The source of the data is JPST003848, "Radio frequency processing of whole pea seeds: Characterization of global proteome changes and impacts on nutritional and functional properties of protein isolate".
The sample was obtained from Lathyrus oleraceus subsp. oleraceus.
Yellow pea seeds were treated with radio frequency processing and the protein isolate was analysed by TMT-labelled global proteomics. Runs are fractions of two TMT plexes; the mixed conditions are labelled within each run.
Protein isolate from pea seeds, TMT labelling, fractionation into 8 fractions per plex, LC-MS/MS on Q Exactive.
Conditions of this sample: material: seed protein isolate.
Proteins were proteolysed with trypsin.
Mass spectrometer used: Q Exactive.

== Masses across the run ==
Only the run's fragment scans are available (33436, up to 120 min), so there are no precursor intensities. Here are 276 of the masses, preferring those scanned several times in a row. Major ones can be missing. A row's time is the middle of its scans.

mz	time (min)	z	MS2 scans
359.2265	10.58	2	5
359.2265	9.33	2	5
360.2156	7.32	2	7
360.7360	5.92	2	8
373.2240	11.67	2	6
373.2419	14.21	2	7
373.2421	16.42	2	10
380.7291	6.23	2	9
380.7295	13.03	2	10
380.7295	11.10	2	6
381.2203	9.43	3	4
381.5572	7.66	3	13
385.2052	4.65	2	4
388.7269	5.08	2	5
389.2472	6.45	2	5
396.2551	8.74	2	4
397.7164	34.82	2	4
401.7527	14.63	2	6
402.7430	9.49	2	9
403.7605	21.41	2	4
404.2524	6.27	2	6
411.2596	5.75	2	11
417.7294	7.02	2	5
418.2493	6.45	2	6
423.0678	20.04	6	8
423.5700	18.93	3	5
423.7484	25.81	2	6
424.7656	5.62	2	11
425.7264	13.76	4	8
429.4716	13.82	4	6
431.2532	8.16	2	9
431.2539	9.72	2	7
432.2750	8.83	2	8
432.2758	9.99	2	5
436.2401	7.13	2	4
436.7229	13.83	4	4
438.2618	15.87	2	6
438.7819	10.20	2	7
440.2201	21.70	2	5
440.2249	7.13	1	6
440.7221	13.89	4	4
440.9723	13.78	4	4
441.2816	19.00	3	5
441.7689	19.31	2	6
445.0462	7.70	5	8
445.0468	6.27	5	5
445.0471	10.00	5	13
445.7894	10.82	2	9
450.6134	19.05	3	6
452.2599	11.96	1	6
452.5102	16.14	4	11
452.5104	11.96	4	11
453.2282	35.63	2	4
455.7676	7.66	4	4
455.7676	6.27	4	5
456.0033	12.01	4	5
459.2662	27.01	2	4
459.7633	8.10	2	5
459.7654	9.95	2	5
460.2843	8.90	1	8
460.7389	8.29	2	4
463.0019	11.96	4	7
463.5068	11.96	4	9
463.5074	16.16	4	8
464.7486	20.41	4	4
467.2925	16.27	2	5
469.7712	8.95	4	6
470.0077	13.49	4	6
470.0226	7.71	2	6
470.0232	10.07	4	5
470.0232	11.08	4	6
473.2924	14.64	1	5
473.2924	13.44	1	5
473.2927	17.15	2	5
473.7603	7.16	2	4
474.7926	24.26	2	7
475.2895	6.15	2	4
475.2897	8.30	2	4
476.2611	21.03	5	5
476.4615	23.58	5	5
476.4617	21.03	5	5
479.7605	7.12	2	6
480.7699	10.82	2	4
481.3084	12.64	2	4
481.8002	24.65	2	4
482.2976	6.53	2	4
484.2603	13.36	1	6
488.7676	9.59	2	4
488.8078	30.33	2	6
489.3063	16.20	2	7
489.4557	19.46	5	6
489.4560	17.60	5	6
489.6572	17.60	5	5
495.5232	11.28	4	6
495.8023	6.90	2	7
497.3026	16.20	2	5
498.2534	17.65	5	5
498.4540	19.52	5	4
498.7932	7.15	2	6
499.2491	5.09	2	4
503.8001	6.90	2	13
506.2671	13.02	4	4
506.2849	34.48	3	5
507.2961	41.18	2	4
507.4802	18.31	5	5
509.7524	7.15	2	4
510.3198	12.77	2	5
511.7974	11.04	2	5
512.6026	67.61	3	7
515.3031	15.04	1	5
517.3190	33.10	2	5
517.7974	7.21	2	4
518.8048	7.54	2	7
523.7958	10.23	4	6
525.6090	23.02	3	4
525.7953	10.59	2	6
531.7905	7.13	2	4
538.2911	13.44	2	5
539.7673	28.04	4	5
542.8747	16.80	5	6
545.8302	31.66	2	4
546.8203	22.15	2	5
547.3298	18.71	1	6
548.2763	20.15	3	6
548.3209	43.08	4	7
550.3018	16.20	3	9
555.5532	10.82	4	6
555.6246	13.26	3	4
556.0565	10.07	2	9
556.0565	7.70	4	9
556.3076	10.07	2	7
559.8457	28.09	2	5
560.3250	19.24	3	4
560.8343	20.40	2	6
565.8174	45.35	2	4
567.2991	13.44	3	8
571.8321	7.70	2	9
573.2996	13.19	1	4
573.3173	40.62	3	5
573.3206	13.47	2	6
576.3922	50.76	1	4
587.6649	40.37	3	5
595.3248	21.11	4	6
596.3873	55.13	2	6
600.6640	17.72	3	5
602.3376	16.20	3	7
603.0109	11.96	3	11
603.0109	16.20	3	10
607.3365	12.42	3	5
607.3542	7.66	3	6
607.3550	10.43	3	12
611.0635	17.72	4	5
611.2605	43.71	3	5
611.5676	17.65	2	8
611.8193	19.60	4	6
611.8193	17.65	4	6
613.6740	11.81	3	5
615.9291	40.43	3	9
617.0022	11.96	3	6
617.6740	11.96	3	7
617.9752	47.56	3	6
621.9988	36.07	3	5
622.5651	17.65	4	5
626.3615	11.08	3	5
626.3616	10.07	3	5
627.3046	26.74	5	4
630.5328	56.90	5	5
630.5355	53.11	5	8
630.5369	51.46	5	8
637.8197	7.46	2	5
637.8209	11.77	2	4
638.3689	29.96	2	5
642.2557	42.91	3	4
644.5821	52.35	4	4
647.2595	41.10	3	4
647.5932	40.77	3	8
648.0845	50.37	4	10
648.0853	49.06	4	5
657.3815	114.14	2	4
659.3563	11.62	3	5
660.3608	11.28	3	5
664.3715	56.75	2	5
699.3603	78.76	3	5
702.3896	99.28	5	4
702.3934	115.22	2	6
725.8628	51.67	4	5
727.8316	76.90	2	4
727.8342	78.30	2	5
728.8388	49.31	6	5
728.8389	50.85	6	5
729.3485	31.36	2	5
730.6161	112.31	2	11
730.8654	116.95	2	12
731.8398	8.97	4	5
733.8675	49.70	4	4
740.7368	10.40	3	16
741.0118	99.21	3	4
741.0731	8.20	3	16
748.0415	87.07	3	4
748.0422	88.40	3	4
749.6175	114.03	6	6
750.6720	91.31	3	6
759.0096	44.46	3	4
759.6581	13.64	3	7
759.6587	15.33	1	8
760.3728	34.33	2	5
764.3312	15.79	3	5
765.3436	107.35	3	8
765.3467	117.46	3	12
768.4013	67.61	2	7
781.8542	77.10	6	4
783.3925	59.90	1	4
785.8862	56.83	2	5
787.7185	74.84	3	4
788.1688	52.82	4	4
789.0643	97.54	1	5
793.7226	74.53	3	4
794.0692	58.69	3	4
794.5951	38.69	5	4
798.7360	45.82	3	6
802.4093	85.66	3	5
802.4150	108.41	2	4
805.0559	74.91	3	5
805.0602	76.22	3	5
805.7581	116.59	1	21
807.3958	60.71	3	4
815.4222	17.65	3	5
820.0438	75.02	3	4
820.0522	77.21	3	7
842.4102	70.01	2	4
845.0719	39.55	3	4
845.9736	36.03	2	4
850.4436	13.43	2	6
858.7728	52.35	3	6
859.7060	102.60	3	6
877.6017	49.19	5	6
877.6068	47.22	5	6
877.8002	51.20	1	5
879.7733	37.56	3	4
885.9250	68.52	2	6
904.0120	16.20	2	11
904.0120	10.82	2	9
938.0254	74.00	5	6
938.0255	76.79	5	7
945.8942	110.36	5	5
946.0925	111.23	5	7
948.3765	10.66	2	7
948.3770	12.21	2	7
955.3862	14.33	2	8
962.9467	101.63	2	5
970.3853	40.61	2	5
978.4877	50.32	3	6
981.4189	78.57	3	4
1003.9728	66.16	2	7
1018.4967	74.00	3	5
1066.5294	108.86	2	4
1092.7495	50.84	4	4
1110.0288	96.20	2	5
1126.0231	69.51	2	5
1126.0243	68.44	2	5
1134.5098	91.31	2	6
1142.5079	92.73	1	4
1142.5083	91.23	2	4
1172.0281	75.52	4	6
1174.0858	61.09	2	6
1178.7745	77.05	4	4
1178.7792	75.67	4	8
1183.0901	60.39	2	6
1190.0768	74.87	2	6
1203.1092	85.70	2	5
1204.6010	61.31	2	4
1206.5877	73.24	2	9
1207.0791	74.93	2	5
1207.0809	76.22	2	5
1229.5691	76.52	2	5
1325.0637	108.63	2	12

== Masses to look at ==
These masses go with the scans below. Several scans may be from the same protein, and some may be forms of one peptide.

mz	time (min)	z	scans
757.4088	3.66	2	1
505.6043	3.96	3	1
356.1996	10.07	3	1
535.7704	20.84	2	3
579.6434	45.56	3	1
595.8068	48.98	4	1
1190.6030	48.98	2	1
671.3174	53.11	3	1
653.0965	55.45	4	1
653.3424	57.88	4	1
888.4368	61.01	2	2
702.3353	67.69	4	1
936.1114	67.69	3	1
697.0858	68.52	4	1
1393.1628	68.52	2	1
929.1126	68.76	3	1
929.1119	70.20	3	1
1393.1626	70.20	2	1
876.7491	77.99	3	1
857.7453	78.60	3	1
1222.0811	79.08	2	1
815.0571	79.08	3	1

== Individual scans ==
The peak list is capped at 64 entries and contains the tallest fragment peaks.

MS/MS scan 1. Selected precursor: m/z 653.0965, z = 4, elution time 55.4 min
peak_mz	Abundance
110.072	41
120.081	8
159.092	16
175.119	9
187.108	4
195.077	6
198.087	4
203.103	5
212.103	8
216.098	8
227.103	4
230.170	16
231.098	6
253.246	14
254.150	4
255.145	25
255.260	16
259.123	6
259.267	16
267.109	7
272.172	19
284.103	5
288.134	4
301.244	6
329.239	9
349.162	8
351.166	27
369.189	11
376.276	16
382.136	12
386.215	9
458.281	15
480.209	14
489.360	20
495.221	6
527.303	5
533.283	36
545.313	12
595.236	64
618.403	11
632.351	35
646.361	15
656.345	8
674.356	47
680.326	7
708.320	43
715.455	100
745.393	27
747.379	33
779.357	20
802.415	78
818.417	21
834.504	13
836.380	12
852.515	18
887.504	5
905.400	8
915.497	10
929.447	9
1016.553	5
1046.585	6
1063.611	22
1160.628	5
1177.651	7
Peaks accounted for: 376.276 [y1 +K[TMT6plex]]; 489.360 [y2 +L]; 618.403 [y3 +E]; 715.455 [y4 +P]; 852.515 [y5 +H]; 1063.611 [y7 +PN]; 1177.651 [y8 +N]; 329.239 [b1 +[TMT6plex]-V]; 458.281 [b2 +E]; 545.313 [b3 +S]; 674.356 [b4 +E]; 745.393 [b5 +A]; 802.415 [b6 +G]; 915.497 [b7 +L]; 1016.553 [b8 +T]; 834.504 [y5-H2O]; 1046.585 [y7-NH3]; 1160.628 [y8-NH3]; 527.303 [b3-H2O]; 656.345 [b4-H2O]; 301.244 [a1]; 646.361 [a4]; 887.504 [a7]; 203.103 [int. TE-CO]; 212.103 [int. NP]; 227.103 [int. PE]; 231.098 [int. TE]; 288.134 [int. TW]; 349.162 [int. PNH]; 110.072 [imm H]; 159.092 [imm W]; 230.170 [intact tag]
Sequence: [TMT6plex]-VESEAGLTETWNPNHPELK[TMT6plex] - 99%

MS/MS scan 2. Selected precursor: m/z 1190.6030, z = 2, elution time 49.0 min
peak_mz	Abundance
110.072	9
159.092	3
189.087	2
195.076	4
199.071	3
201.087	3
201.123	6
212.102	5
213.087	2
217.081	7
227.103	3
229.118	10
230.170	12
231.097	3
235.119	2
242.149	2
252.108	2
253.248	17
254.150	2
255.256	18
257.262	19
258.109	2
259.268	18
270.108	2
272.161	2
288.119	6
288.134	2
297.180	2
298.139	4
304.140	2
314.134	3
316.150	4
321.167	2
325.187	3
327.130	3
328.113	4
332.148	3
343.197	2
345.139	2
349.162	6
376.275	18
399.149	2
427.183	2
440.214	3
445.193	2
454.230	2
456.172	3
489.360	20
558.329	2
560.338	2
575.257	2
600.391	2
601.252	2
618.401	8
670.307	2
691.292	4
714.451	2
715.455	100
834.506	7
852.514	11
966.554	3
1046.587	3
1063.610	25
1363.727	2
Compared with scan 1, this peptide measures about 229.17 Da lighter. The peaks in common include that scan's y1, y2, y3, y4, y5 and y7. Shifted by that mass: that scan's b2 to 229.118, b3 to 316.150, b4 to 445.193.
Peaks accounted for: 376.275 [y1 +K[TMT6plex]]; 489.360 [y2 +L]; 618.401 [y3 +E]; 715.455 [y4 +P]; 852.514 [y5 +H]; 966.554 [y6 +N]; 1063.610 [y7 +P]; 1363.727 [y9 +WN]; 229.118 [b2 +VE]; 316.150 [b3 +S]; 445.193 [b4 +E]; 600.391 [y3-H2O]; 834.506 [y5-H2O]; 1046.587 [y7-NH3]; 298.139 [b3-H2O]; 427.183 [b4-H2O]; 201.123 [a2]; 189.087 [int. ES-CO]; 199.071 [int. ES-H2O]; 201.087 [int. EA]; 212.102 [int. NP]; 213.087 [int. TE-H2O]; 217.081 [int. ES]; 227.103 [int. PE]; 231.097 [int. TE]; 235.119 [int. HP]; 242.149 [int. AGL]; 252.108 [int. NH]; 254.150 [int. GLT-H2O]; 258.109 [int. EAG]; 270.108 [int. SEA-H2O]; 272.161 [int. GLT]; 288.119 [int. SEA]; 288.134 [int. TW]; 314.134 [int. TET-H2O]; 332.148 [int. TET]; 343.197 [int. AGLT]; 345.139 [int. SEAG]; 349.162 [int. PNH]; 575.257 [int. PNHPE]; 110.072 [imm H]; 159.092 [imm W]; 230.170 [intact tag]
Sequence: VESEAGLTETWNPNHPELK[TMT6plex] - 99%

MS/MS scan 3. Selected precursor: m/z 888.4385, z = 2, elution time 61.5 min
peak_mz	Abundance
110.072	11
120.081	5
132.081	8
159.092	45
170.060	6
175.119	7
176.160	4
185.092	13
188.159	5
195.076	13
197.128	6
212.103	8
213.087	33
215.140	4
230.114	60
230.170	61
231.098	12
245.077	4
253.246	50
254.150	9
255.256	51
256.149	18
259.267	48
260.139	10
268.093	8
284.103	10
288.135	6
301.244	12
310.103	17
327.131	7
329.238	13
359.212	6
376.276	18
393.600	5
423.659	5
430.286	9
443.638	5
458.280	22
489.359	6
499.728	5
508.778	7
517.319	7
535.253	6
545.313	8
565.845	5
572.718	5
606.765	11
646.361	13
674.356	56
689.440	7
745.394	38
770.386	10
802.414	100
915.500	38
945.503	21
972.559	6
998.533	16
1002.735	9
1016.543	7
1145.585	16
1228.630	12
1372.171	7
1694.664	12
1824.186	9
Against scan 1, this peptide measures about 833.49 Da lighter. Recurring here: that scan's b1, b2, b3, b4, b5, b6, b7 and b8. Moved by the same mass: that scan's y7 to 230.114 (y2 here).
Peaks accounted for: 230.114 [y2 +PN]; 329.238 [b1 +[TMT6plex]-V]; 458.280 [b2 +E]; 545.313 [b3 +S]; 674.356 [b4 +E]; 745.394 [b5 +A]; 802.414 [b6 +G]; 915.500 [b7 +L]; 1016.543 [b8 +T]; 1145.585 [b9 +E]; 212.103 [y2-H2O]; 213.087 [y2-NH3]; 327.131 [y3-NH3]; 998.533 [b8-H2O]; 1228.630 [b10-H2O]; 301.244 [a1]; 430.286 [a2]; 517.319 [a3]; 646.361 [a4]; 197.128 [int. LT-H2O]; 215.140 [int. LT]; 231.098 [int. TE]; 260.139 [int. TW-CO]; 288.135 [int. TW]; 159.092 [imm W]; 230.170 [intact tag]
Sequence: [TMT6plex]-VESEAGLTETWNPN - 99%

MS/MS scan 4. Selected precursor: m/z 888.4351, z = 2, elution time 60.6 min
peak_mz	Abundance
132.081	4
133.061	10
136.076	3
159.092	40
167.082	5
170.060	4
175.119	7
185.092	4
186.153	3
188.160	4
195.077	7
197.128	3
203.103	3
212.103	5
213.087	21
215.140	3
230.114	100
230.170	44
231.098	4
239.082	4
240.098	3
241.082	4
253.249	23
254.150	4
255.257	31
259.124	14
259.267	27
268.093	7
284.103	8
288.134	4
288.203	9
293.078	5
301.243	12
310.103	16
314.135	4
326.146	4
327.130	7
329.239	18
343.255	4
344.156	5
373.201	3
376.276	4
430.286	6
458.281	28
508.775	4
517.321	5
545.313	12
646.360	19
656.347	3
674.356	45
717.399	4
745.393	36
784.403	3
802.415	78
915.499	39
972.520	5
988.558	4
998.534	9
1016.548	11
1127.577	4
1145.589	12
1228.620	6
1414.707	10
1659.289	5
Same precursor as scan 3. Shared peaks include scan 3's b3, b4, b5, b6, b7, b8, b9 and y2.
Peaks accounted for: 133.061 [y1 +N]; 230.114 [y2 +P]; 344.156 [y3 +N]; 329.239 [b1 +[TMT6plex]-V]; 458.281 [b2 +E]; 545.313 [b3 +S]; 674.356 [b4 +E]; 745.393 [b5 +A]; 802.415 [b6 +G]; 915.499 [b7 +L]; 1016.548 [b8 +T]; 1145.589 [b9 +E]; 212.103 [y2-H2O]; 213.087 [y2-NH3]; 326.146 [y3-H2O]; 327.130 [y3-NH3]; 656.347 [b4-H2O]; 784.403 [b6-H2O]; 998.534 [b8-H2O]; 1127.577 [b9-H2O]; 1228.620 [b10-H2O]; 1414.707 [b11-H2O]; 301.243 [a1]; 430.286 [a2]; 517.321 [a3]; 646.360 [a4]; 717.399 [a5]; 988.558 [a8]; 197.128 [int. LT-H2O]; 203.103 [int. TE-CO]; 215.140 [int. LT]; 231.098 [int. TE]; 288.134 [int. TW]; 159.092 [imm W]; 230.170 [intact tag]
Sequence: [TMT6plex]-VESEAGLTETWNPN - 99%

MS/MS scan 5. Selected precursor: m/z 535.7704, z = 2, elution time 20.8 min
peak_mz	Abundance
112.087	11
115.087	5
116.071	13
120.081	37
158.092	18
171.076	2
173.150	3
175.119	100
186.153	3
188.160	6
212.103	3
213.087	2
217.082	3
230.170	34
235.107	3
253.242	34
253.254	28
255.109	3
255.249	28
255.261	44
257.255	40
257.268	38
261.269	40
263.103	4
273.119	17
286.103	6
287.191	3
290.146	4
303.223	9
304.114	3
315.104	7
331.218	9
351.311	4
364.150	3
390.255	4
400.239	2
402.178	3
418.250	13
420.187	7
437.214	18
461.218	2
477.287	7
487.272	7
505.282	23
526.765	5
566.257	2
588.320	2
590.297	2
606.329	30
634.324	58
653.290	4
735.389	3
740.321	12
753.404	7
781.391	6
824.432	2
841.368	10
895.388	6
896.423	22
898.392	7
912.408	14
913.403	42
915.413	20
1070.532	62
Peaks accounted for: 175.119 [y1 +R]; 290.146 [y2 +D]; 437.214 [y3 +F]; 566.257 [y4 +E]; 653.290 [y5 +S]; 740.321 [y6 +S]; 331.218 [b1 +[TMT6plex]-T]; 418.250 [b2 +S]; 505.282 [b3 +S]; 634.324 [b4 +E]; 781.391 [b5 +F]; 896.423 [b6 +D]; 158.092 [y1-NH3]; 273.119 [y2-NH3]; 420.187 [y3-NH3]; 400.239 [b2-H2O]; 487.272 [b3-H2O]; 303.223 [a1]; 390.255 [a2]; 477.287 [a3]; 606.329 [a4]; 526.765 [p-H2O++]; 1070.532 [p]; 286.103 [int. SSE-H2O]; 304.114 [int. SSE]; 364.150 [int. SEF]; 112.087 [imm R-NH3]; 120.081 [imm F]; 230.170 [intact tag]
Sequence: [TMT6plex]-TSSEFDR - 99%

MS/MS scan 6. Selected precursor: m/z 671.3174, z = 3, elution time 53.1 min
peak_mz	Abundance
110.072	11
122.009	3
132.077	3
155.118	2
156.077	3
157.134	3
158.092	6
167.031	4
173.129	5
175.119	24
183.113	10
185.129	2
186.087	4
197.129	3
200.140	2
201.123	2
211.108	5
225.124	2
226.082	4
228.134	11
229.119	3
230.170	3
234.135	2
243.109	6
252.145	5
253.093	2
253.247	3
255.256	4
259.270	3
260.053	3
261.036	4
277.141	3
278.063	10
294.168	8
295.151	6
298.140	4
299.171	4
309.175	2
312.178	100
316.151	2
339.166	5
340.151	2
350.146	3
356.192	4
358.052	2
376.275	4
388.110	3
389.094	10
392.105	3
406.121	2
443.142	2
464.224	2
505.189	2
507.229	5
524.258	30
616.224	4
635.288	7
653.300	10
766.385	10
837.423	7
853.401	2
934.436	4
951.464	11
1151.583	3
Peaks accounted for: 175.119 [y1 +R]; 312.178 [y2 +H]; 524.258 [y4 +PD]; 653.300 [y5 +E]; 766.385 [y6 +L]; 837.423 [y7 +A]; 951.464 [y8 +N]; 1151.583 [y10 +SI]; 228.134 [b2 +LN]; 356.192 [b3 +Q]; 505.189 [b4 +C[+45.9877]]; 158.092 [y1-NH3]; 294.168 [y2-H2O]; 295.151 [y2-NH3]; 507.229 [y4-NH3]; 635.288 [y5-H2O]; 934.436 [y8-NH3]; 211.108 [b2-NH3]; 339.166 [b3-NH3]; 616.224 [b5-NH3]; 200.140 [a2]; 157.134 [int. AL-CO]; 173.129 [int. SI-CO]; 183.113 [int. SI-H2O]; 185.129 [int. AL]; 186.087 [int. NA]; 201.123 [int. SI]; 229.119 [int. LD]; 243.109 [int. NQ]; 253.093 [int. DH]; 278.063 [int. QC[+45.9877]]; 298.140 [int. LDS-H2O]; 299.171 [int. INA]; 316.151 [int. LDS]; 350.146 [int. PDH]; 392.105 [int. NQC[+45.9877]]; 406.121 [int. QC[+45.9877]Q]; 110.072 [imm H]
Sequence: LNQC[+45.9877]QLDSINALEPDHR - 90%

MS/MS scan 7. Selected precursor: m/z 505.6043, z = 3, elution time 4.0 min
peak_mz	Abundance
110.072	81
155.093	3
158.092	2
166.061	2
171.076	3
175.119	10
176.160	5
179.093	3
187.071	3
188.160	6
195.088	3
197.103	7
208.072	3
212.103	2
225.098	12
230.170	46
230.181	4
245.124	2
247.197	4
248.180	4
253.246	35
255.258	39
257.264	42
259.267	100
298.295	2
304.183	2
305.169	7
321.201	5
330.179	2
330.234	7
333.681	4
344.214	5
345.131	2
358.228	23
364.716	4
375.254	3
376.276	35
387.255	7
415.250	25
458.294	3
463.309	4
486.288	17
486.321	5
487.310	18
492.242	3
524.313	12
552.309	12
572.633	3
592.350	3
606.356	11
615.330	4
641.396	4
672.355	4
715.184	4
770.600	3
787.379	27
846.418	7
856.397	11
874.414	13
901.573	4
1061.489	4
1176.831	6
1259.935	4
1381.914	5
Peaks accounted for: 376.276 [y1 +K[TMT6plex]]; 641.396 [y3 +HQ]; 321.201 [y3++]; 364.716 [y4++ +S]; 358.228 [b1 +[TMT6plex]-Q]; 486.288 [b2 +Q]; 615.330 [b3 +Q[Deamidated]]; 672.355 [b4 +G]; 787.379 [b5 +D]; 874.414 [b6 +S]; 486.321 [y2-H2O]; 487.310 [y2-NH3]; 856.397 [b6-H2O]; 330.234 [a1]; 458.294 [a2]; 846.418 [a6]; 110.072 [imm H]; 230.170 [intact tag]
Sequence: [TMT6plex]-QQQ[Deamidated]GDSHQK[TMT6plex] - 98%

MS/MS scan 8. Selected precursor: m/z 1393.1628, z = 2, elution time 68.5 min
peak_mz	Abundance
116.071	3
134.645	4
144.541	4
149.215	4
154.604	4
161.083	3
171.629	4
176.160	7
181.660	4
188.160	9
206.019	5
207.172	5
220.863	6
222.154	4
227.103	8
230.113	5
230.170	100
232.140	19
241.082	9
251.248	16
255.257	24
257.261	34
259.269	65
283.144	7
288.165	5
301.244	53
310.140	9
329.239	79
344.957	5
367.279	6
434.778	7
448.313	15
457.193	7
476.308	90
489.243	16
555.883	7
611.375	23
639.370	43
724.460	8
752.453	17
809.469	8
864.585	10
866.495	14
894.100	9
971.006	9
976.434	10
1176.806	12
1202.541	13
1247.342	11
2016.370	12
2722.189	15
Peaks accounted for: 232.140 [y2 +GR]; 489.243 [y4 +QQ[Deamidated]]; 976.434 [y8]; 329.239 [b1 +[TMT6plex]-V]; 476.308 [b2 +F]; 639.370 [b3 +Y]; 752.453 [b4 +L]; 809.469 [b5 +G]; 866.495 [b6 +G]; 301.244 [a1]; 448.313 [a2]; 611.375 [a3]; 724.460 [a4]; 227.103 [int. PE]; 230.113 [int. TQ]; 457.193 [int. PETE]; 230.170 [intact tag]
Sequence: [TMT6plex]-VFYLGGNPETEFPETQEEQQ[Deamidated]GR - 60%; else [TMT6plex]-VFYLGGNPETEFPETQEEQ[Deamidated]QGR - 25%
The peaks do not settle the modification site.

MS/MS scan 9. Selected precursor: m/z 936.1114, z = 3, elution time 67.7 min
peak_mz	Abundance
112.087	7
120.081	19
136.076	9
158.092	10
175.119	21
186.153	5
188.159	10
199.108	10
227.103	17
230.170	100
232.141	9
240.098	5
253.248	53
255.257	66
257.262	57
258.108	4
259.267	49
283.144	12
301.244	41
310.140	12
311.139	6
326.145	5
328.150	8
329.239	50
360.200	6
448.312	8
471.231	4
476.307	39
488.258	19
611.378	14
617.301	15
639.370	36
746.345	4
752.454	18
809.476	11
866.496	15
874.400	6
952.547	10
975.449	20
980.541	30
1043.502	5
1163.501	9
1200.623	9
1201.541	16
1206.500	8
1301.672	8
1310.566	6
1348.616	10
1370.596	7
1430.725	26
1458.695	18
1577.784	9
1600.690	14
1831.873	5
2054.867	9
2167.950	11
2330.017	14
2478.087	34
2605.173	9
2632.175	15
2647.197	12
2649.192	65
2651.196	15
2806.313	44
Peaks accounted for: 175.119 [y1 +R]; 232.141 [y2 +G]; 360.200 [y3 +Q]; 488.258 [y4 +Q]; 617.301 [y5 +E]; 746.345 [y6 +E]; 874.400 [y7 +Q]; 975.449 [y8 +T]; 1201.541 [y10 +PE]; 1348.616 [y11 +F]; 1600.690 [y13 +TE[Cation:Na]]; 2054.867 [y18]; 2167.950 [y19 +L]; 2478.087 [y21 +FY]; 329.239 [b1 +[TMT6plex]-V]; 476.307 [b2 +F]; 639.370 [b3 +Y]; 752.454 [b4 +L]; 809.476 [b5 +G]; 866.496 [b6 +G]; 980.541 [b7 +N]; 1831.873 [b14]; 158.092 [y1-NH3]; 471.231 [y4-NH3]; 301.244 [a1]; 448.312 [a2]; 611.378 [a3]; 952.547 [a7]; 2806.313 [p]; 199.108 [int. PE-CO]; 227.103 [int. PE]; 240.098 [int. QE-H2O]; 258.108 [int. QE]; 283.144 [int. FY-CO]; 310.140 [int. PET-H2O]; 311.139 [int. FY]; 326.145 [int. GGNP]; 328.150 [int. PET]; 112.087 [imm R-NH3]; 120.081 [imm F]; 136.076 [imm Y]; 230.170 [intact tag]
Sequence: [TMT6plex]-VFYLGGNPETEFPETQEEQQGR + a sodium ion in place of a proton (+21.982 Da) (site open) - 90%

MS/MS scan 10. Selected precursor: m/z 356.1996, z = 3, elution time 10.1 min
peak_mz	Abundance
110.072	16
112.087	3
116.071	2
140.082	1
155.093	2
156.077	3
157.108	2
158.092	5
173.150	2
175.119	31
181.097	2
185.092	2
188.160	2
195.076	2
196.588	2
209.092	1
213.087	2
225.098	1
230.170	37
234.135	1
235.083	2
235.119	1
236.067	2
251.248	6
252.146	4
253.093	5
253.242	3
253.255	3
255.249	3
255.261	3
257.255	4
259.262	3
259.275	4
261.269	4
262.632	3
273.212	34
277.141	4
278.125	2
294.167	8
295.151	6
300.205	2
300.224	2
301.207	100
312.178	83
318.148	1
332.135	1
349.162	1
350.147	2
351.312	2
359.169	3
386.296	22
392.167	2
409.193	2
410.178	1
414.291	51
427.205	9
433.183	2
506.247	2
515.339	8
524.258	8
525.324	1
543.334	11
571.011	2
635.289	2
Relative to scan 6, the neutral mass is about 945.35 Da lighter. Shared peaks include scan 6's y1, y2 and y4.
Peaks accounted for: 175.119 [y1 +R]; 312.178 [y2 +H]; 427.205 [y3 +D]; 524.258 [y4 +P]; 262.632 [y4++]; 301.207 [b1 +[TMT6plex]-A]; 414.291 [b2 +L]; 543.334 [b3 +E]; 157.108 [y1-H2O]; 158.092 [y1-NH3]; 294.167 [y2-H2O]; 295.151 [y2-NH3]; 409.193 [y3-H2O]; 410.178 [y3-NH3]; 506.247 [y4-H2O]; 635.289 [y5-H2O]; 318.148 [y5-H2O++]; 525.324 [b3-H2O]; 273.212 [a1]; 386.296 [a2]; 515.339 [a3]; 185.092 [int. PD-CO]; 213.087 [int. PD]; 225.098 [int. DH-CO]; 253.093 [int. DH]; 350.147 [int. PDH]; 110.072 [imm H]; 112.087 [imm R-NH3]; 230.170 [intact tag]
Sequence: [TMT6plex]-ALEPDHR - 99%

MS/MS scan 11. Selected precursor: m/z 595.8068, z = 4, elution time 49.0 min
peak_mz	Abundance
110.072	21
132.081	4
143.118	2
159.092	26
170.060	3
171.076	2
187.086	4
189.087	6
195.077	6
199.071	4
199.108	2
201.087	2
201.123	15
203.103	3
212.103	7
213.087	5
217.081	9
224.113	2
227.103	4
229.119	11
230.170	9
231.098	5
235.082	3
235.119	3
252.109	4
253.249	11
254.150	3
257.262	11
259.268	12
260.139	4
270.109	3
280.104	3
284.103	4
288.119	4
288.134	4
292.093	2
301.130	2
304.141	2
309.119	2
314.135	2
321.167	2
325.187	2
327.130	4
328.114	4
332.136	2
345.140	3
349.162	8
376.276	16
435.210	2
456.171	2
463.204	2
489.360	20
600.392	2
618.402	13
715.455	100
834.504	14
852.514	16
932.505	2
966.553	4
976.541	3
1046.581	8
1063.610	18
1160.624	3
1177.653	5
The same neutral mass as scan 2, at another charge and at about the same time. Recurring here: scan 2's b2, y1, y2, y3, y4, y5, y6 and y7.
Peaks accounted for: 376.276 [y1 +K[TMT6plex]]; 489.360 [y2 +L]; 618.402 [y3 +E]; 715.455 [y4 +P]; 852.514 [y5 +H]; 966.553 [y6 +N]; 1063.610 [y7 +P]; 1177.653 [y8 +N]; 229.119 [b2 +VE]; 600.392 [y3-H2O]; 834.504 [y5-H2O]; 1046.581 [y7-NH3]; 1160.624 [y8-NH3]; 201.123 [a2]; 189.087 [int. ES-CO]; 199.071 [int. ES-H2O]; 199.108 [int. PE-CO]; 201.087 [int. EA]; 203.103 [int. TE-CO]; 212.103 [int. NP]; 213.087 [int. TE-H2O]; 217.081 [int. ES]; 224.113 [int. NH-CO]; 227.103 [int. PE]; 231.098 [int. TE]; 235.119 [int. HP]; 252.109 [int. NH]; 260.139 [int. TW-CO]; 270.109 [int. SEA-H2O]; 288.119 [int. SEA]; 288.134 [int. TW]; 301.130 [int. WN]; 345.140 [int. SEAG]; 349.162 [int. PNH]; 463.204 [int. NPNH]; 110.072 [imm H]; 159.092 [imm W]; 230.170 [intact tag]
Sequence: VESEAGLTETWNPNHPELK[TMT6plex] - 99%

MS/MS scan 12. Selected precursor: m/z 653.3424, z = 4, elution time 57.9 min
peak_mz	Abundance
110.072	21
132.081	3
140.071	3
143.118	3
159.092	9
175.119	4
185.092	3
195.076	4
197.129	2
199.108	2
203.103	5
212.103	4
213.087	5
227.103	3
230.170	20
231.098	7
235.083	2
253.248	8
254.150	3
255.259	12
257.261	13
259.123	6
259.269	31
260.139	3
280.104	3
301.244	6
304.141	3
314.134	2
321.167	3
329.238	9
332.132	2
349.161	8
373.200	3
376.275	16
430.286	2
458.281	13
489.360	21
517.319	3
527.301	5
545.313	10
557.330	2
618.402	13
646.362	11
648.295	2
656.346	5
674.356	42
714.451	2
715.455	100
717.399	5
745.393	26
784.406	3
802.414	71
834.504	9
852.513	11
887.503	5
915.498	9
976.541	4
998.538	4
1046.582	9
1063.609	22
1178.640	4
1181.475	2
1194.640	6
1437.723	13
Against scan 1, the neutral mass is about 0.98 Da heavier. Shared peaks include scan 1's b6, b7, y1, y2, y3, y4, y5 and y7. Moved by the same mass: scan 1's y8 to 1178.640.
Peaks accounted for: 376.275 [y1 +K[TMT6plex]]; 489.360 [y2 +L]; 618.402 [y3 +E]; 715.455 [y4 +P]; 852.513 [y5 +H]; 1063.609 [y7 +PN]; 1178.640 [y8 +N[Deamidated]]; 329.238 [b1 +[TMT6plex]-V]; 458.281 [b2 +E]; 545.313 [b3 +S]; 674.356 [b4 +E]; 745.393 [b5 +A]; 802.414 [b6 +G]; 915.498 [b7 +L]; 834.504 [y5-H2O]; 1046.582 [y7-NH3]; 527.301 [b3-H2O]; 656.346 [b4-H2O]; 784.406 [b6-H2O]; 998.538 [b8-H2O]; 301.244 [a1]; 430.286 [a2]; 517.319 [a3]; 646.362 [a4]; 717.399 [a5]; 887.503 [a7]; 185.092 [int. N[Deamidated]P-CO]; 199.108 [int. PE-CO]; 203.103 [int. TE-CO]; 212.103 [int. PN]; 213.087 [int. N[Deamidated]P]; 227.103 [int. PE]; 231.098 [int. TE]; 349.161 [int. PNH]; 110.072 [imm H]; 159.092 [imm W]; 230.170 [intact tag]
Sequence: [TMT6plex]-VESEAGLTETWN[Deamidated]PNHPELK[TMT6plex] - 95%

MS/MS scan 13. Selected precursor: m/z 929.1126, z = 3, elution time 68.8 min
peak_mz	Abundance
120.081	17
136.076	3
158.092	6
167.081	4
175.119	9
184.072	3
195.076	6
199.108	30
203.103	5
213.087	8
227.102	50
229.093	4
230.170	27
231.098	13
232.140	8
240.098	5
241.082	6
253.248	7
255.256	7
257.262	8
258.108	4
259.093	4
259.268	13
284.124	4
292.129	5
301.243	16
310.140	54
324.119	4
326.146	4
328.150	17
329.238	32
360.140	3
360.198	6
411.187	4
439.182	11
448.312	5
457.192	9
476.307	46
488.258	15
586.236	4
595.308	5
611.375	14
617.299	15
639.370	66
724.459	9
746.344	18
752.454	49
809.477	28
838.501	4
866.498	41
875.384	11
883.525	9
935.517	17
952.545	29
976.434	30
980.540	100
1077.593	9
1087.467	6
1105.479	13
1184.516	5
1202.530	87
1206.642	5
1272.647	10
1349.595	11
Compared with scan 9, this peptide measures about 21.00 Da lighter. The peaks in common include that scan's b6, b7, y1, y2, y3, y4, y5 and y6.
Peaks accounted for: 175.119 [y1 +R]; 232.140 [y2 +G]; 360.198 [y3 +Q]; 488.258 [y4 +Q]; 617.299 [y5 +E]; 746.344 [y6 +E]; 875.384 [y7 +Q[Deamidated]]; 976.434 [y8 +T]; 1105.479 [y9 +E]; 1202.530 [y10 +P]; 1349.595 [y11 +F]; 329.238 [b1 +[TMT6plex]-V]; 476.307 [b2 +F]; 639.370 [b3 +Y]; 752.454 [b4 +L]; 809.477 [b5 +G]; 866.498 [b6 +G]; 980.540 [b7 +N]; 1077.593 [b8 +P]; 1206.642 [b9 +E]; 158.092 [y1-NH3]; 1087.467 [y9-H2O]; 1184.516 [y10-H2O]; 301.243 [a1]; 448.312 [a2]; 611.375 [a3]; 724.459 [a4]; 838.501 [a6]; 952.545 [a7]; 199.108 [int. PE-CO]; 203.103 [int. ET-CO]; 213.087 [int. ET-H2O]; 227.102 [int. PE]; 229.093 [int. GGN]; 231.098 [int. ET]; 240.098 [int. EQ-H2O]; 241.082 [int. Q[Deamidated]E-H2O]; 258.108 [int. EQ]; 259.093 [int. Q[Deamidated]E]; 310.140 [int. PET-H2O]; 326.146 [int. GGNP]; 328.150 [int. PET]; 360.140 [int. ETE]; 457.192 [int. PETE]; 586.236 [int. PETQ[Deamidated]E]; 120.081 [imm F]; 136.076 [imm Y]; 230.170 [intact tag]
Sequence: [TMT6plex]-VFYLGGNPETEFPETQ[Deamidated]EEQQGR - 99%

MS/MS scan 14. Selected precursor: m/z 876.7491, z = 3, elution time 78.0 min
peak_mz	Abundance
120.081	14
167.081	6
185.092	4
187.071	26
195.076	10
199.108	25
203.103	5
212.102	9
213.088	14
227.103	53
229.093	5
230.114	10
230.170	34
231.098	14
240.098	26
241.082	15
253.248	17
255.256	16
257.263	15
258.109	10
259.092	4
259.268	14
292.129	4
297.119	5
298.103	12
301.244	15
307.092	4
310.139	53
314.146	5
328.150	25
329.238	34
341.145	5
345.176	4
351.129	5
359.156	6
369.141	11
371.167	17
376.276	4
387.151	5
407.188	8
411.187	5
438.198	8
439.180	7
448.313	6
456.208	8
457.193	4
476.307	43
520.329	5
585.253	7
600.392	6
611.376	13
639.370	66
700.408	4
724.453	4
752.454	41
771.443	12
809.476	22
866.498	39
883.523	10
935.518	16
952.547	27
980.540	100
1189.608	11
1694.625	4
Against scan 13, this peptide measures about 157.09 Da lighter. Shared peaks include scan 13's b1, b2, b3, b4, b5, b6 and b7.
Peaks accounted for: 329.238 [b1 +[TMT6plex]-V]; 476.307 [b2 +F]; 639.370 [b3 +Y]; 752.454 [b4 +L]; 809.476 [b5 +G]; 866.498 [b6 +G]; 980.540 [b7 +N]; 187.071 [y2-NH3]; 314.146 [y3-H2O]; 1189.608 [b9-NH3]; 301.244 [a1]; 448.313 [a2]; 611.376 [a3]; 952.547 [a7]; 199.108 [int. PE-CO]; 203.103 [int. ET-CO]; 212.102 [int. NP]; 213.088 [int. ET-H2O]; 227.103 [int. PE]; 229.093 [int. GGN]; 230.114 [int. TQ]; 231.098 [int. ET]; 240.098 [int. QE-H2O]; 241.082 [int. EE-H2O]; 258.109 [int. QE]; 259.092 [int. EE]; 310.139 [int. PET-H2O]; 328.150 [int. PET]; 341.145 [int. NPE]; 359.156 [int. ETQ]; 369.141 [int. QEE-H2O]; 387.151 [int. QEE]; 456.208 [int. PETQ]; 457.193 [int. PETE]; 585.253 [int. PETQE]; 120.081 [imm F]; 230.170 [intact tag]
Sequence: [TMT6plex]-VFYLGGNPETEFPETQEEQQG - 90%

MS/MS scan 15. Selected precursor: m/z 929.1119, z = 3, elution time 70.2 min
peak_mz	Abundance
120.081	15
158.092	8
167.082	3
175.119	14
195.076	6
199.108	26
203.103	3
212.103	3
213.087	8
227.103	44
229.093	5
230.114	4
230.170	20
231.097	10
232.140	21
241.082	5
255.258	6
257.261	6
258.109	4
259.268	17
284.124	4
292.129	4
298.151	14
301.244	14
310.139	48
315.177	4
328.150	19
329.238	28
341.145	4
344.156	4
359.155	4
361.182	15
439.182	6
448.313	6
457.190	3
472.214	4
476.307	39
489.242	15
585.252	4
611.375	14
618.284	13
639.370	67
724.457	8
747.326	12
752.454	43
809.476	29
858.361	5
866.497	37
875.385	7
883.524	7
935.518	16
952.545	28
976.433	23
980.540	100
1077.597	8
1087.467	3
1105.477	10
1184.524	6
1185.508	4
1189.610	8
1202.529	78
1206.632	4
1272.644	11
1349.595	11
Same precursor as scan 13. A modification may sit on another residue here, which would move the fragments between the two sites. Shared peaks include scan 13's b9, y1, y2, y7, y8, y9, y10 and y11.
Peaks accounted for: 175.119 [y1 +R]; 232.140 [y2 +G]; 361.182 [y3 +Q[Deamidated]]; 489.242 [y4 +Q]; 618.284 [y5 +E]; 747.326 [y6 +E]; 875.385 [y7 +Q]; 976.433 [y8 +T]; 1105.477 [y9 +E]; 1202.529 [y10 +P]; 1349.595 [y11 +F]; 329.238 [b1 +[TMT6plex]-V]; 476.307 [b2 +F]; 639.370 [b3 +Y]; 752.454 [b4 +L]; 809.476 [b5 +G]; 866.497 [b6 +G]; 980.540 [b7 +N]; 1077.597 [b8 +P]; 1206.632 [b9 +E]; 158.092 [y1-NH3]; 344.156 [y3-NH3]; 472.214 [y4-NH3]; 858.361 [y7-NH3]; 1087.467 [y9-H2O]; 1184.524 [y10-H2O]; 1185.508 [y10-NH3]; 1189.610 [b9-NH3]; 301.244 [a1]; 448.313 [a2]; 611.375 [a3]; 724.457 [a4]; 952.545 [a7]; 199.108 [int. PE-CO]; 203.103 [int. ET-CO]; 212.103 [int. NP]; 213.087 [int. ET-H2O]; 227.103 [int. PE]; 229.093 [int. GGN]; 230.114 [int. TQ]; 231.097 [int. ET]; 258.109 [int. QE]; 310.139 [int. PET-H2O]; 328.150 [int. PET]; 341.145 [int. NPE]; 359.155 [int. ETQ]; 457.190 [int. PETE]; 585.252 [int. PETQE]; 120.081 [imm F]; 230.170 [intact tag]
Sequence: [TMT6plex]-VFYLGGNPETEFPETQEEQQ[Deamidated]GR - 99%

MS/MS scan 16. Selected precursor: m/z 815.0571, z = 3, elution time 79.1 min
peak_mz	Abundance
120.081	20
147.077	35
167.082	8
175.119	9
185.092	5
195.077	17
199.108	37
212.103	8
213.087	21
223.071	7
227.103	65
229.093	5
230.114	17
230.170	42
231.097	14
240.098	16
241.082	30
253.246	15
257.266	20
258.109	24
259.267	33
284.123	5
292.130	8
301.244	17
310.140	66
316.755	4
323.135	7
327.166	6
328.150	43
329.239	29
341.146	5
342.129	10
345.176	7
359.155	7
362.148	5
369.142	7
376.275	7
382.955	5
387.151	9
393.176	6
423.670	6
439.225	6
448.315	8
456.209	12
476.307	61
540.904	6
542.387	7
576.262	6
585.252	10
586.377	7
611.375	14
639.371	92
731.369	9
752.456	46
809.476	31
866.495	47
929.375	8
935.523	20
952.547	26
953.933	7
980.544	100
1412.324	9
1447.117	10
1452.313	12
Relative to scan 14, this peptide measures about 185.08 Da lighter. The peaks in common include that scan's b1, b2, b3, b4, b5, b6 and b7.
Peaks accounted for: 147.077 [y1 +Q]; 329.239 [b1 +[TMT6plex]-V]; 476.307 [b2 +F]; 639.371 [b3 +Y]; 752.456 [b4 +L]; 809.476 [b5 +G]; 866.495 [b6 +G]; 980.544 [b7 +N]; 258.109 [y2-H2O]; 387.151 [y3-H2O]; 301.244 [a1]; 448.315 [a2]; 611.375 [a3]; 952.547 [a7]; 199.108 [int. PE-CO]; 212.103 [int. NP]; 213.087 [int. ET-H2O]; 227.103 [int. PE]; 229.093 [int. GGN]; 230.114 [int. TQ]; 231.097 [int. ET]; 310.140 [int. PET-H2O]; 323.135 [int. NPE-H2O]; 328.150 [int. PET]; 341.146 [int. NPE]; 359.155 [int. ETQ]; 456.209 [int. PETQ]; 585.252 [int. PETQE]; 120.081 [imm F]; 230.170 [intact tag]
Sequence: [TMT6plex]-VFYLGGNPETEFPETQEEQ - 90%

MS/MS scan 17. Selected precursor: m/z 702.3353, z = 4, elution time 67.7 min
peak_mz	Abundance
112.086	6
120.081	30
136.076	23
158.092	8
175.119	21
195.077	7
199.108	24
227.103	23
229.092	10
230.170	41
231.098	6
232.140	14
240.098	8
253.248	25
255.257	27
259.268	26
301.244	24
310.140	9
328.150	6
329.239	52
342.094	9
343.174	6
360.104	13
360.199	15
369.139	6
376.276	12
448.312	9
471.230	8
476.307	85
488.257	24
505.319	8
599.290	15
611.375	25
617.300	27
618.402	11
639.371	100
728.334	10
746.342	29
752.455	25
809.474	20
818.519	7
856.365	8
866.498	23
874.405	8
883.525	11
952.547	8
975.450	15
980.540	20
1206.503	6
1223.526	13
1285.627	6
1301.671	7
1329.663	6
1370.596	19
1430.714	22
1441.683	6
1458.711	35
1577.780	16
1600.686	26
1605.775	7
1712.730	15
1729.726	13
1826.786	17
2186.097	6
Same neutral mass as scan 9, at another charge and at about the same time. The peaks in common include that scan's y2, y3, y4, y5, y6, y7, y8 and y13.
Peaks accounted for: 175.119 [y1 +R]; 232.140 [y2 +G]; 360.199 [y3 +Q]; 488.257 [y4 +Q]; 617.300 [y5 +E]; 746.342 [y6 +E]; 874.405 [y7 +Q]; 975.450 [y8 +T]; 1600.686 [y13]; 1729.726 [y14 +E]; 1826.786 [y15 +P]; 329.239 [b1 +[TMT6plex]-V]; 476.307 [b2 +F]; 639.371 [b3 +Y]; 752.455 [b4 +L]; 809.474 [b5 +G]; 866.498 [b6 +G]; 980.540 [b7 +N]; 1458.711 [b11]; 1605.775 [b12 +F]; 158.092 [y1-NH3]; 343.174 [y3-NH3]; 471.230 [y4-NH3]; 599.290 [y5-H2O]; 728.334 [y6-H2O]; 856.365 [y14-H2O++]; 1441.683 [b11-NH3]; 301.244 [a1]; 448.312 [a2]; 611.375 [a3]; 952.547 [a7]; 1430.714 [a11]; 1577.780 [a12]; 199.108 [int. PE-CO]; 227.103 [int. PE]; 229.092 [int. GGN]; 231.098 [int. ET]; 310.140 [int. PET-H2O]; 328.150 [int. PET]; 112.086 [imm R-NH3]; 120.081 [imm F]; 136.076 [imm Y]; 230.170 [intact tag]
Sequence: [TMT6plex]-VFYLGGNPETEFPETQEEQQGR with a sodium ion in place of a proton (+21.982 Da) (unlocalised) - 90%

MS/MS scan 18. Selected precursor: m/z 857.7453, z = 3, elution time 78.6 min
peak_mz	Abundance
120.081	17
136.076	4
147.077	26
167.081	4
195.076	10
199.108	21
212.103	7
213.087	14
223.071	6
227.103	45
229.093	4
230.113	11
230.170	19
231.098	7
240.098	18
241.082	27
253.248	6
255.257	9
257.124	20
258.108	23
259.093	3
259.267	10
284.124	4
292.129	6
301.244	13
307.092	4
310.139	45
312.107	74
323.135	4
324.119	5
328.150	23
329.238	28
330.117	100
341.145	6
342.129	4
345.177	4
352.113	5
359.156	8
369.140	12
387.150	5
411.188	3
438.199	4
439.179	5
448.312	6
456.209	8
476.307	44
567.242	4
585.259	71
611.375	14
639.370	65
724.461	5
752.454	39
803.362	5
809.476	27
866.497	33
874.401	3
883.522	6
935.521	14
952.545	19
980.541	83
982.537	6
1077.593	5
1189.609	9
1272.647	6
Relative to scan 14, this peptide measures about 57.01 Da lighter. Shared peaks include scan 14's b1, b2, b3, b4, b5, b6 and b7.
Peaks accounted for: 147.077 [y1 +Q]; 329.238 [b1 +[TMT6plex]-V]; 476.307 [b2 +F]; 639.370 [b3 +Y]; 752.454 [b4 +L]; 809.476 [b5 +G]; 866.497 [b6 +G]; 980.541 [b7 +N]; 1077.593 [b8 +P]; 257.124 [y2-H2O]; 258.108 [y2-NH3]; 387.150 [y3-NH3]; 1189.609 [b9-NH3]; 301.244 [a1]; 448.312 [a2]; 611.375 [a3]; 724.461 [a4]; 952.545 [a7]; 229.093 [int. GGN]; 310.139 [int. PET-H2O]; 323.135 [int. NPE-H2O]; 328.150 [int. PET]; 341.145 [int. NPE]; 359.156 [int. ETQ]; 456.209 [int. PETQ]; 120.081 [imm F]; 136.076 [imm Y]; 230.170 [intact tag]
Sequence: [TMT6plex]-VFYLGGNPETEFPETQEEQQ - 90%

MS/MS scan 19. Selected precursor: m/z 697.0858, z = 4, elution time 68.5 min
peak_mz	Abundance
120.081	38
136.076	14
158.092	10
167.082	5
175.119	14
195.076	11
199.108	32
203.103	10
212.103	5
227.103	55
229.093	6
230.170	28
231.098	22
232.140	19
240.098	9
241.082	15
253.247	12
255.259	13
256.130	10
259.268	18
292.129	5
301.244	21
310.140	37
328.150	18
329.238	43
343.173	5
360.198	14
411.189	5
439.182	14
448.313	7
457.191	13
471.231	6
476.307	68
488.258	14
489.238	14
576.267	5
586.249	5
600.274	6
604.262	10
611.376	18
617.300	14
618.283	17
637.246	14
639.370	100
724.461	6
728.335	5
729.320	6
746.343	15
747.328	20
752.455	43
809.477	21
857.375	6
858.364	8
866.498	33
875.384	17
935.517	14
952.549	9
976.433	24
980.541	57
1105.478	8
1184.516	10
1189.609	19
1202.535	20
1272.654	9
Same neutral mass as scan 15, at another charge, but 2 min earlier. A modification may sit on another residue here, which would move the fragments between the two sites. The peaks in common include scan 15's b6, b7, y1, y2, y7, y8, y9 and y10.
Peaks accounted for: 175.119 [y1 +R]; 232.140 [y2 +G]; 360.198 [y3 +Q]; 488.258 [y4 +Q]; 617.300 [y5 +E]; 746.343 [y6 +E]; 875.384 [y7 +Q[Deamidated]]; 976.433 [y8 +T]; 1105.478 [y9 +E]; 1202.535 [y10 +P]; 329.238 [b1 +[TMT6plex]-V]; 476.307 [b2 +F]; 639.370 [b3 +Y]; 752.455 [b4 +L]; 809.477 [b5 +G]; 866.498 [b6 +G]; 980.541 [b7 +N]; 158.092 [y1-NH3]; 343.173 [y3-NH3]; 471.231 [y4-NH3]; 600.274 [y5-NH3]; 728.335 [y6-H2O]; 729.320 [y6-NH3]; 857.375 [y7-H2O]; 858.364 [y7-NH3]; 1184.516 [y10-H2O]; 1189.609 [b9-NH3]; 301.244 [a1]; 448.313 [a2]; 611.376 [a3]; 724.461 [a4]; 952.549 [a7]; 199.108 [int. PE-CO]; 203.103 [int. ET-CO]; 212.103 [int. NP]; 227.103 [int. PE]; 229.093 [int. GGN]; 231.098 [int. ET]; 310.140 [int. PET-H2O]; 328.150 [int. PET]; 457.191 [int. PETE]; 604.262 [int. PETEF]; 120.081 [imm F]; 136.076 [imm Y]; 230.170 [intact tag]
Sequence: [TMT6plex]-VFYLGGNPETEFPETQ[Deamidated]EEQQGR - 85%; else [TMT6plex]-VFYLGGNPETEFPETQEEQ[Deamidated]QGR - 10%
The peaks do not settle the modification site.

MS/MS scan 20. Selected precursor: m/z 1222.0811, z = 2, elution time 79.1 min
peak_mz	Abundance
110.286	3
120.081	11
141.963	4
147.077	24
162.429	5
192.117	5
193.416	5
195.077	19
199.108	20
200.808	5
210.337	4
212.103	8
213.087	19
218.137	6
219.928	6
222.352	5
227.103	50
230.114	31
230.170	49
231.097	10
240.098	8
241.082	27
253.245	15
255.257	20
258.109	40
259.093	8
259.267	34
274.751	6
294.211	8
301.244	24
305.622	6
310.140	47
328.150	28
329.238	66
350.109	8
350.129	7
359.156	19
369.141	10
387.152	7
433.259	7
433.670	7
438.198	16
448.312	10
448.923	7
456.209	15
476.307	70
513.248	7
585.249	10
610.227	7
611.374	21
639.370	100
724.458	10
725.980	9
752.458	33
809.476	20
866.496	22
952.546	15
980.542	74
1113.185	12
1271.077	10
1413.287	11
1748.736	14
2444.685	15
The same neutral mass as scan 16, in a different charge state and at about the same time. Recurring here: scan 16's b1, b2, b3, b4, b5, b6, b7 and y1.
Peaks accounted for: 147.077 [y1 +Q]; 329.238 [b1 +[TMT6plex]-V]; 476.307 [b2 +F]; 639.370 [b3 +Y]; 752.458 [b4 +L]; 809.476 [b5 +G]; 866.496 [b6 +G]; 980.542 [b7 +N]; 258.109 [y2-H2O]; 259.093 [y2-NH3]; 387.152 [y3-H2O]; 301.244 [a1]; 448.312 [a2]; 611.374 [a3]; 724.458 [a4]; 952.546 [a7]; 199.108 [int. PE-CO]; 212.103 [int. NP]; 213.087 [int. ET-H2O]; 227.103 [int. PE]; 230.114 [int. TQ]; 231.097 [int. ET]; 310.140 [int. PET-H2O]; 328.150 [int. PET]; 359.156 [int. ETQ]; 456.209 [int. PETQ]; 585.249 [int. PETQE]; 120.081 [imm F]; 230.170 [intact tag]
Sequence: [TMT6plex]-VFYLGGNPETEFPETQEEQ - 90%

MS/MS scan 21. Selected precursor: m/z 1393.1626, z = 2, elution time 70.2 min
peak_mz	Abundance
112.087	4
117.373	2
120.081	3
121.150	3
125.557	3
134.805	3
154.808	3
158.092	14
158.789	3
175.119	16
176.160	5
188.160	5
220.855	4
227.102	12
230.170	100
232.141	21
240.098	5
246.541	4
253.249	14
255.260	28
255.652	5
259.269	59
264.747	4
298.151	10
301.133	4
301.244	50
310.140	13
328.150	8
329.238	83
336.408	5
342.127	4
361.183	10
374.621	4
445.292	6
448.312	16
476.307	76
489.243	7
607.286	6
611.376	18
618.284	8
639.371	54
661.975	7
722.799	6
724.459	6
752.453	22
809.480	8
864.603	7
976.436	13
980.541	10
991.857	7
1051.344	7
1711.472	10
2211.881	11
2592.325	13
Same neutral mass as scan 15, in a different charge state and at about the same time. The peaks in common include scan 15's b5, b7, y1, y2, y3, y4, y5 and y8.
Peaks accounted for: 175.119 [y1 +R]; 232.141 [y2 +G]; 361.183 [y3 +Q[Deamidated]]; 489.243 [y4 +Q]; 618.284 [y5 +E]; 976.436 [y8 +TQE]; 329.238 [b1 +[TMT6plex]-V]; 476.307 [b2 +F]; 639.371 [b3 +Y]; 752.453 [b4 +L]; 809.480 [b5 +G]; 980.541 [b7 +GN]; 158.092 [y1-NH3]; 301.244 [a1]; 448.312 [a2]; 611.376 [a3]; 724.459 [a4]; 227.102 [int. PE]; 310.140 [int. PET-H2O]; 328.150 [int. PET]; 112.087 [imm R-NH3]; 120.081 [imm F]; 230.170 [intact tag]
Sequence: [TMT6plex]-VFYLGGNPETEFPETQEEQQ[Deamidated]GR - 98%

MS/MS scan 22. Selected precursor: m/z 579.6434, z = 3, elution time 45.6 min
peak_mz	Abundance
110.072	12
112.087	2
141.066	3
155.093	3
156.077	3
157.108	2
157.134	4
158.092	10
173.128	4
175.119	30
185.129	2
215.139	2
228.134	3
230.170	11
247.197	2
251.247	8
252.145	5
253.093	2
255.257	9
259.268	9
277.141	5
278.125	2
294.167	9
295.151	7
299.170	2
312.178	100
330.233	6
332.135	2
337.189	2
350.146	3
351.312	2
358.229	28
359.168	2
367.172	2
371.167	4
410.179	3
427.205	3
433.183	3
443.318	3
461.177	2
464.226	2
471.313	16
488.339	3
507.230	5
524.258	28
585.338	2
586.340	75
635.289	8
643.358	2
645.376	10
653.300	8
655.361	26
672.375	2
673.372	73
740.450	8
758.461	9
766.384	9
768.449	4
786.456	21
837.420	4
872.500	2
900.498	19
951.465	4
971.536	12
Relative to scan 10, the neutral mass is about 670.33 Da heavier. Shared peaks include scan 10's y1, y2, y3 and y4. Moved by the same mass: scan 10's b1 to 971.536 (b7 here).
Peaks accounted for: 175.119 [y1 +R]; 312.178 [y2 +H]; 427.205 [y3 +D]; 524.258 [y4 +P]; 653.300 [y5 +E]; 766.384 [y6 +L]; 837.420 [y7 +A]; 951.465 [y8 +N]; 358.229 [b1 +[TMT6plex]-Q]; 471.313 [b2 +L]; 586.340 [b3 +D]; 673.372 [b4 +S]; 786.456 [b5 +I]; 900.498 [b6 +N]; 971.536 [b7 +A]; 157.108 [y1-H2O]; 158.092 [y1-NH3]; 294.167 [y2-H2O]; 295.151 [y2-NH3]; 410.179 [y3-NH3]; 507.230 [y4-NH3]; 635.289 [y5-H2O]; 655.361 [b4-H2O]; 768.449 [b5-H2O]; 330.233 [a1]; 443.318 [a2]; 645.376 [a4]; 758.461 [a5]; 872.500 [a6]; 157.134 [int. AL-CO]; 185.129 [int. AL]; 228.134 [int. IN]; 253.093 [int. DH]; 299.170 [int. INA]; 350.146 [int. PDH]; 110.072 [imm H]; 112.087 [imm R-NH3]; 230.170 [intact tag]
Sequence: [TMT6plex]-QLDSINALEPDHR - 99%

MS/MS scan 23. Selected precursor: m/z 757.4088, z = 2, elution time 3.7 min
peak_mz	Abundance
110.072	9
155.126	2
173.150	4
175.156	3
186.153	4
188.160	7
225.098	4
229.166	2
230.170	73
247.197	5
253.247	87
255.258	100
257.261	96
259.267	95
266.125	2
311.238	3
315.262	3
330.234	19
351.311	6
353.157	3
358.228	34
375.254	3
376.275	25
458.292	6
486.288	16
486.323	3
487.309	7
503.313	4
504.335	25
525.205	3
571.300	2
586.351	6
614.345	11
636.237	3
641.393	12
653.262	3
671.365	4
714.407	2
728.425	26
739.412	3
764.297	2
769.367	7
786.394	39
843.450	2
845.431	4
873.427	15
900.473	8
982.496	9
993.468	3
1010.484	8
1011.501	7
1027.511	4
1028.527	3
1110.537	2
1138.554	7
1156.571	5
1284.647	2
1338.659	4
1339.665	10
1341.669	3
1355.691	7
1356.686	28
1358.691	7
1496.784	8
Relative to scan 7, the neutral mass is about 0.99 Da lighter. Recurring here: scan 7's b1, b2, y1 and y3. Moved by the same mass: that scan's b3 to 614.345, b4 to 671.365, b5 to 786.394, b6 to 873.427.
Peaks accounted for: 376.275 [y1 +K[TMT6plex]]; 504.335 [y2 +Q]; 641.393 [y3 +H]; 728.425 [y4 +S]; 843.450 [y5 +D]; 900.473 [y6 +G]; 1028.527 [y7 +Q]; 358.228 [b1 +[TMT6plex]-Q]; 486.288 [b2 +Q]; 614.345 [b3 +Q]; 671.365 [b4 +G]; 786.394 [b5 +D]; 873.427 [b6 +S]; 1010.484 [b7 +H]; 486.323 [y2-H2O]; 487.309 [y2-NH3]; 1011.501 [y7-NH3]; 769.367 [b5-NH3]; 330.234 [a1]; 458.292 [a2]; 586.351 [a3]; 845.431 [a6]; 982.496 [a7]; 353.157 [int. SHQ]; 110.072 [imm H]; 230.170 [intact tag]
Sequence: [TMT6plex]-QQQGDSHQK[TMT6plex] - 99%

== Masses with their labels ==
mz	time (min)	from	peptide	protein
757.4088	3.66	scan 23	[TMT6plex]-QQQGDSHQK[TMT6plex]	LEGJ
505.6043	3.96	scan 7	[TMT6plex]-QQQ[Deamidated]GDSHQK[TMT6plex]	LEGJ
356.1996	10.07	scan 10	[TMT6plex]-ALEPDHR	LEGJ
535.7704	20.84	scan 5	[TMT6plex]-TSSEFDR	LEGJ
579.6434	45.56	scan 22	[TMT6plex]-QLDSINALEPDHR	LEGJ
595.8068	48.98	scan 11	VESEAGLTETWNPNHPELK[TMT6plex]	LEGJ
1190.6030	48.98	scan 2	VESEAGLTETWNPNHPELK[TMT6plex]	LEGJ
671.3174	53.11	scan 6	LNQC[+45.9877]QLDSINALEPDHR	LEGJ
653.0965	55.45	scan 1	[TMT6plex]-VESEAGLTETWNPNHPELK[TMT6plex]	LEGJ
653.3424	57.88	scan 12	[TMT6plex]-VESEAGLTETWN[Deamidated]PNHPELK[TMT6plex]	LEGJ
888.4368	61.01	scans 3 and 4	[TMT6plex]-VESEAGLTETWNPN	LEGJ
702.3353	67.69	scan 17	[TMT6plex]-VFYLGGNPETEFPETQEEQQGR, carrying a sodium ion in place of a proton (+21.982 Da) at an undetermined site	LEGJ (or a close relative)
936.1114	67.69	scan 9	[TMT6plex]-VFYLGGNPETEFPETQEEQQGR and a sodium ion in place of a proton (+21.982 Da), position not fixed by the fragments	LEGJ (or a close relative)
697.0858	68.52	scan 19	[TMT6plex]-VFYLGGNPETEFPETQ[Deamidated]EEQQGR (site uncertain)	LEGJ (or a close relative)
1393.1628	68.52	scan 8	[TMT6plex]-VFYLGGNPETEFPETQEEQQ[Deamidated]GR (site uncertain)	LEGJ (or a close relative)
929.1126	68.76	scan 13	[TMT6plex]-VFYLGGNPETEFPETQ[Deamidated]EEQQGR	LEGJ (or a close relative)
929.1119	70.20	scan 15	[TMT6plex]-VFYLGGNPETEFPETQEEQQ[Deamidated]GR	LEGJ (or a close relative)
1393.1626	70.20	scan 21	[TMT6plex]-VFYLGGNPETEFPETQEEQQ[Deamidated]GR	LEGJ (or a close relative)
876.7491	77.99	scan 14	[TMT6plex]-VFYLGGNPETEFPETQEEQQG	LEGJ (or a close relative)
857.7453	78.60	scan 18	[TMT6plex]-VFYLGGNPETEFPETQEEQQ	LEGJ (or a close relative)
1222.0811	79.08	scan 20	[TMT6plex]-VFYLGGNPETEFPETQEEQ	LEGJ (or a close relative)
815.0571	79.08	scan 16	[TMT6plex]-VFYLGGNPETEFPETQEEQ	LEGJ (or a close relative)

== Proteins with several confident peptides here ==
- Scans 1, 2, 3, 4, 5, 6, 7, 8, 9, 10, 11, 12, 13, 14, 15, 16, 17, 18, 19, 20, 21, 22 and 23: 11 peptides of Legumin J (LEGJ, P05692). These scans cover residues 23-65, 127-135 and 184-205 of its 503 residues. 4 of the peptides could also come from a close relative.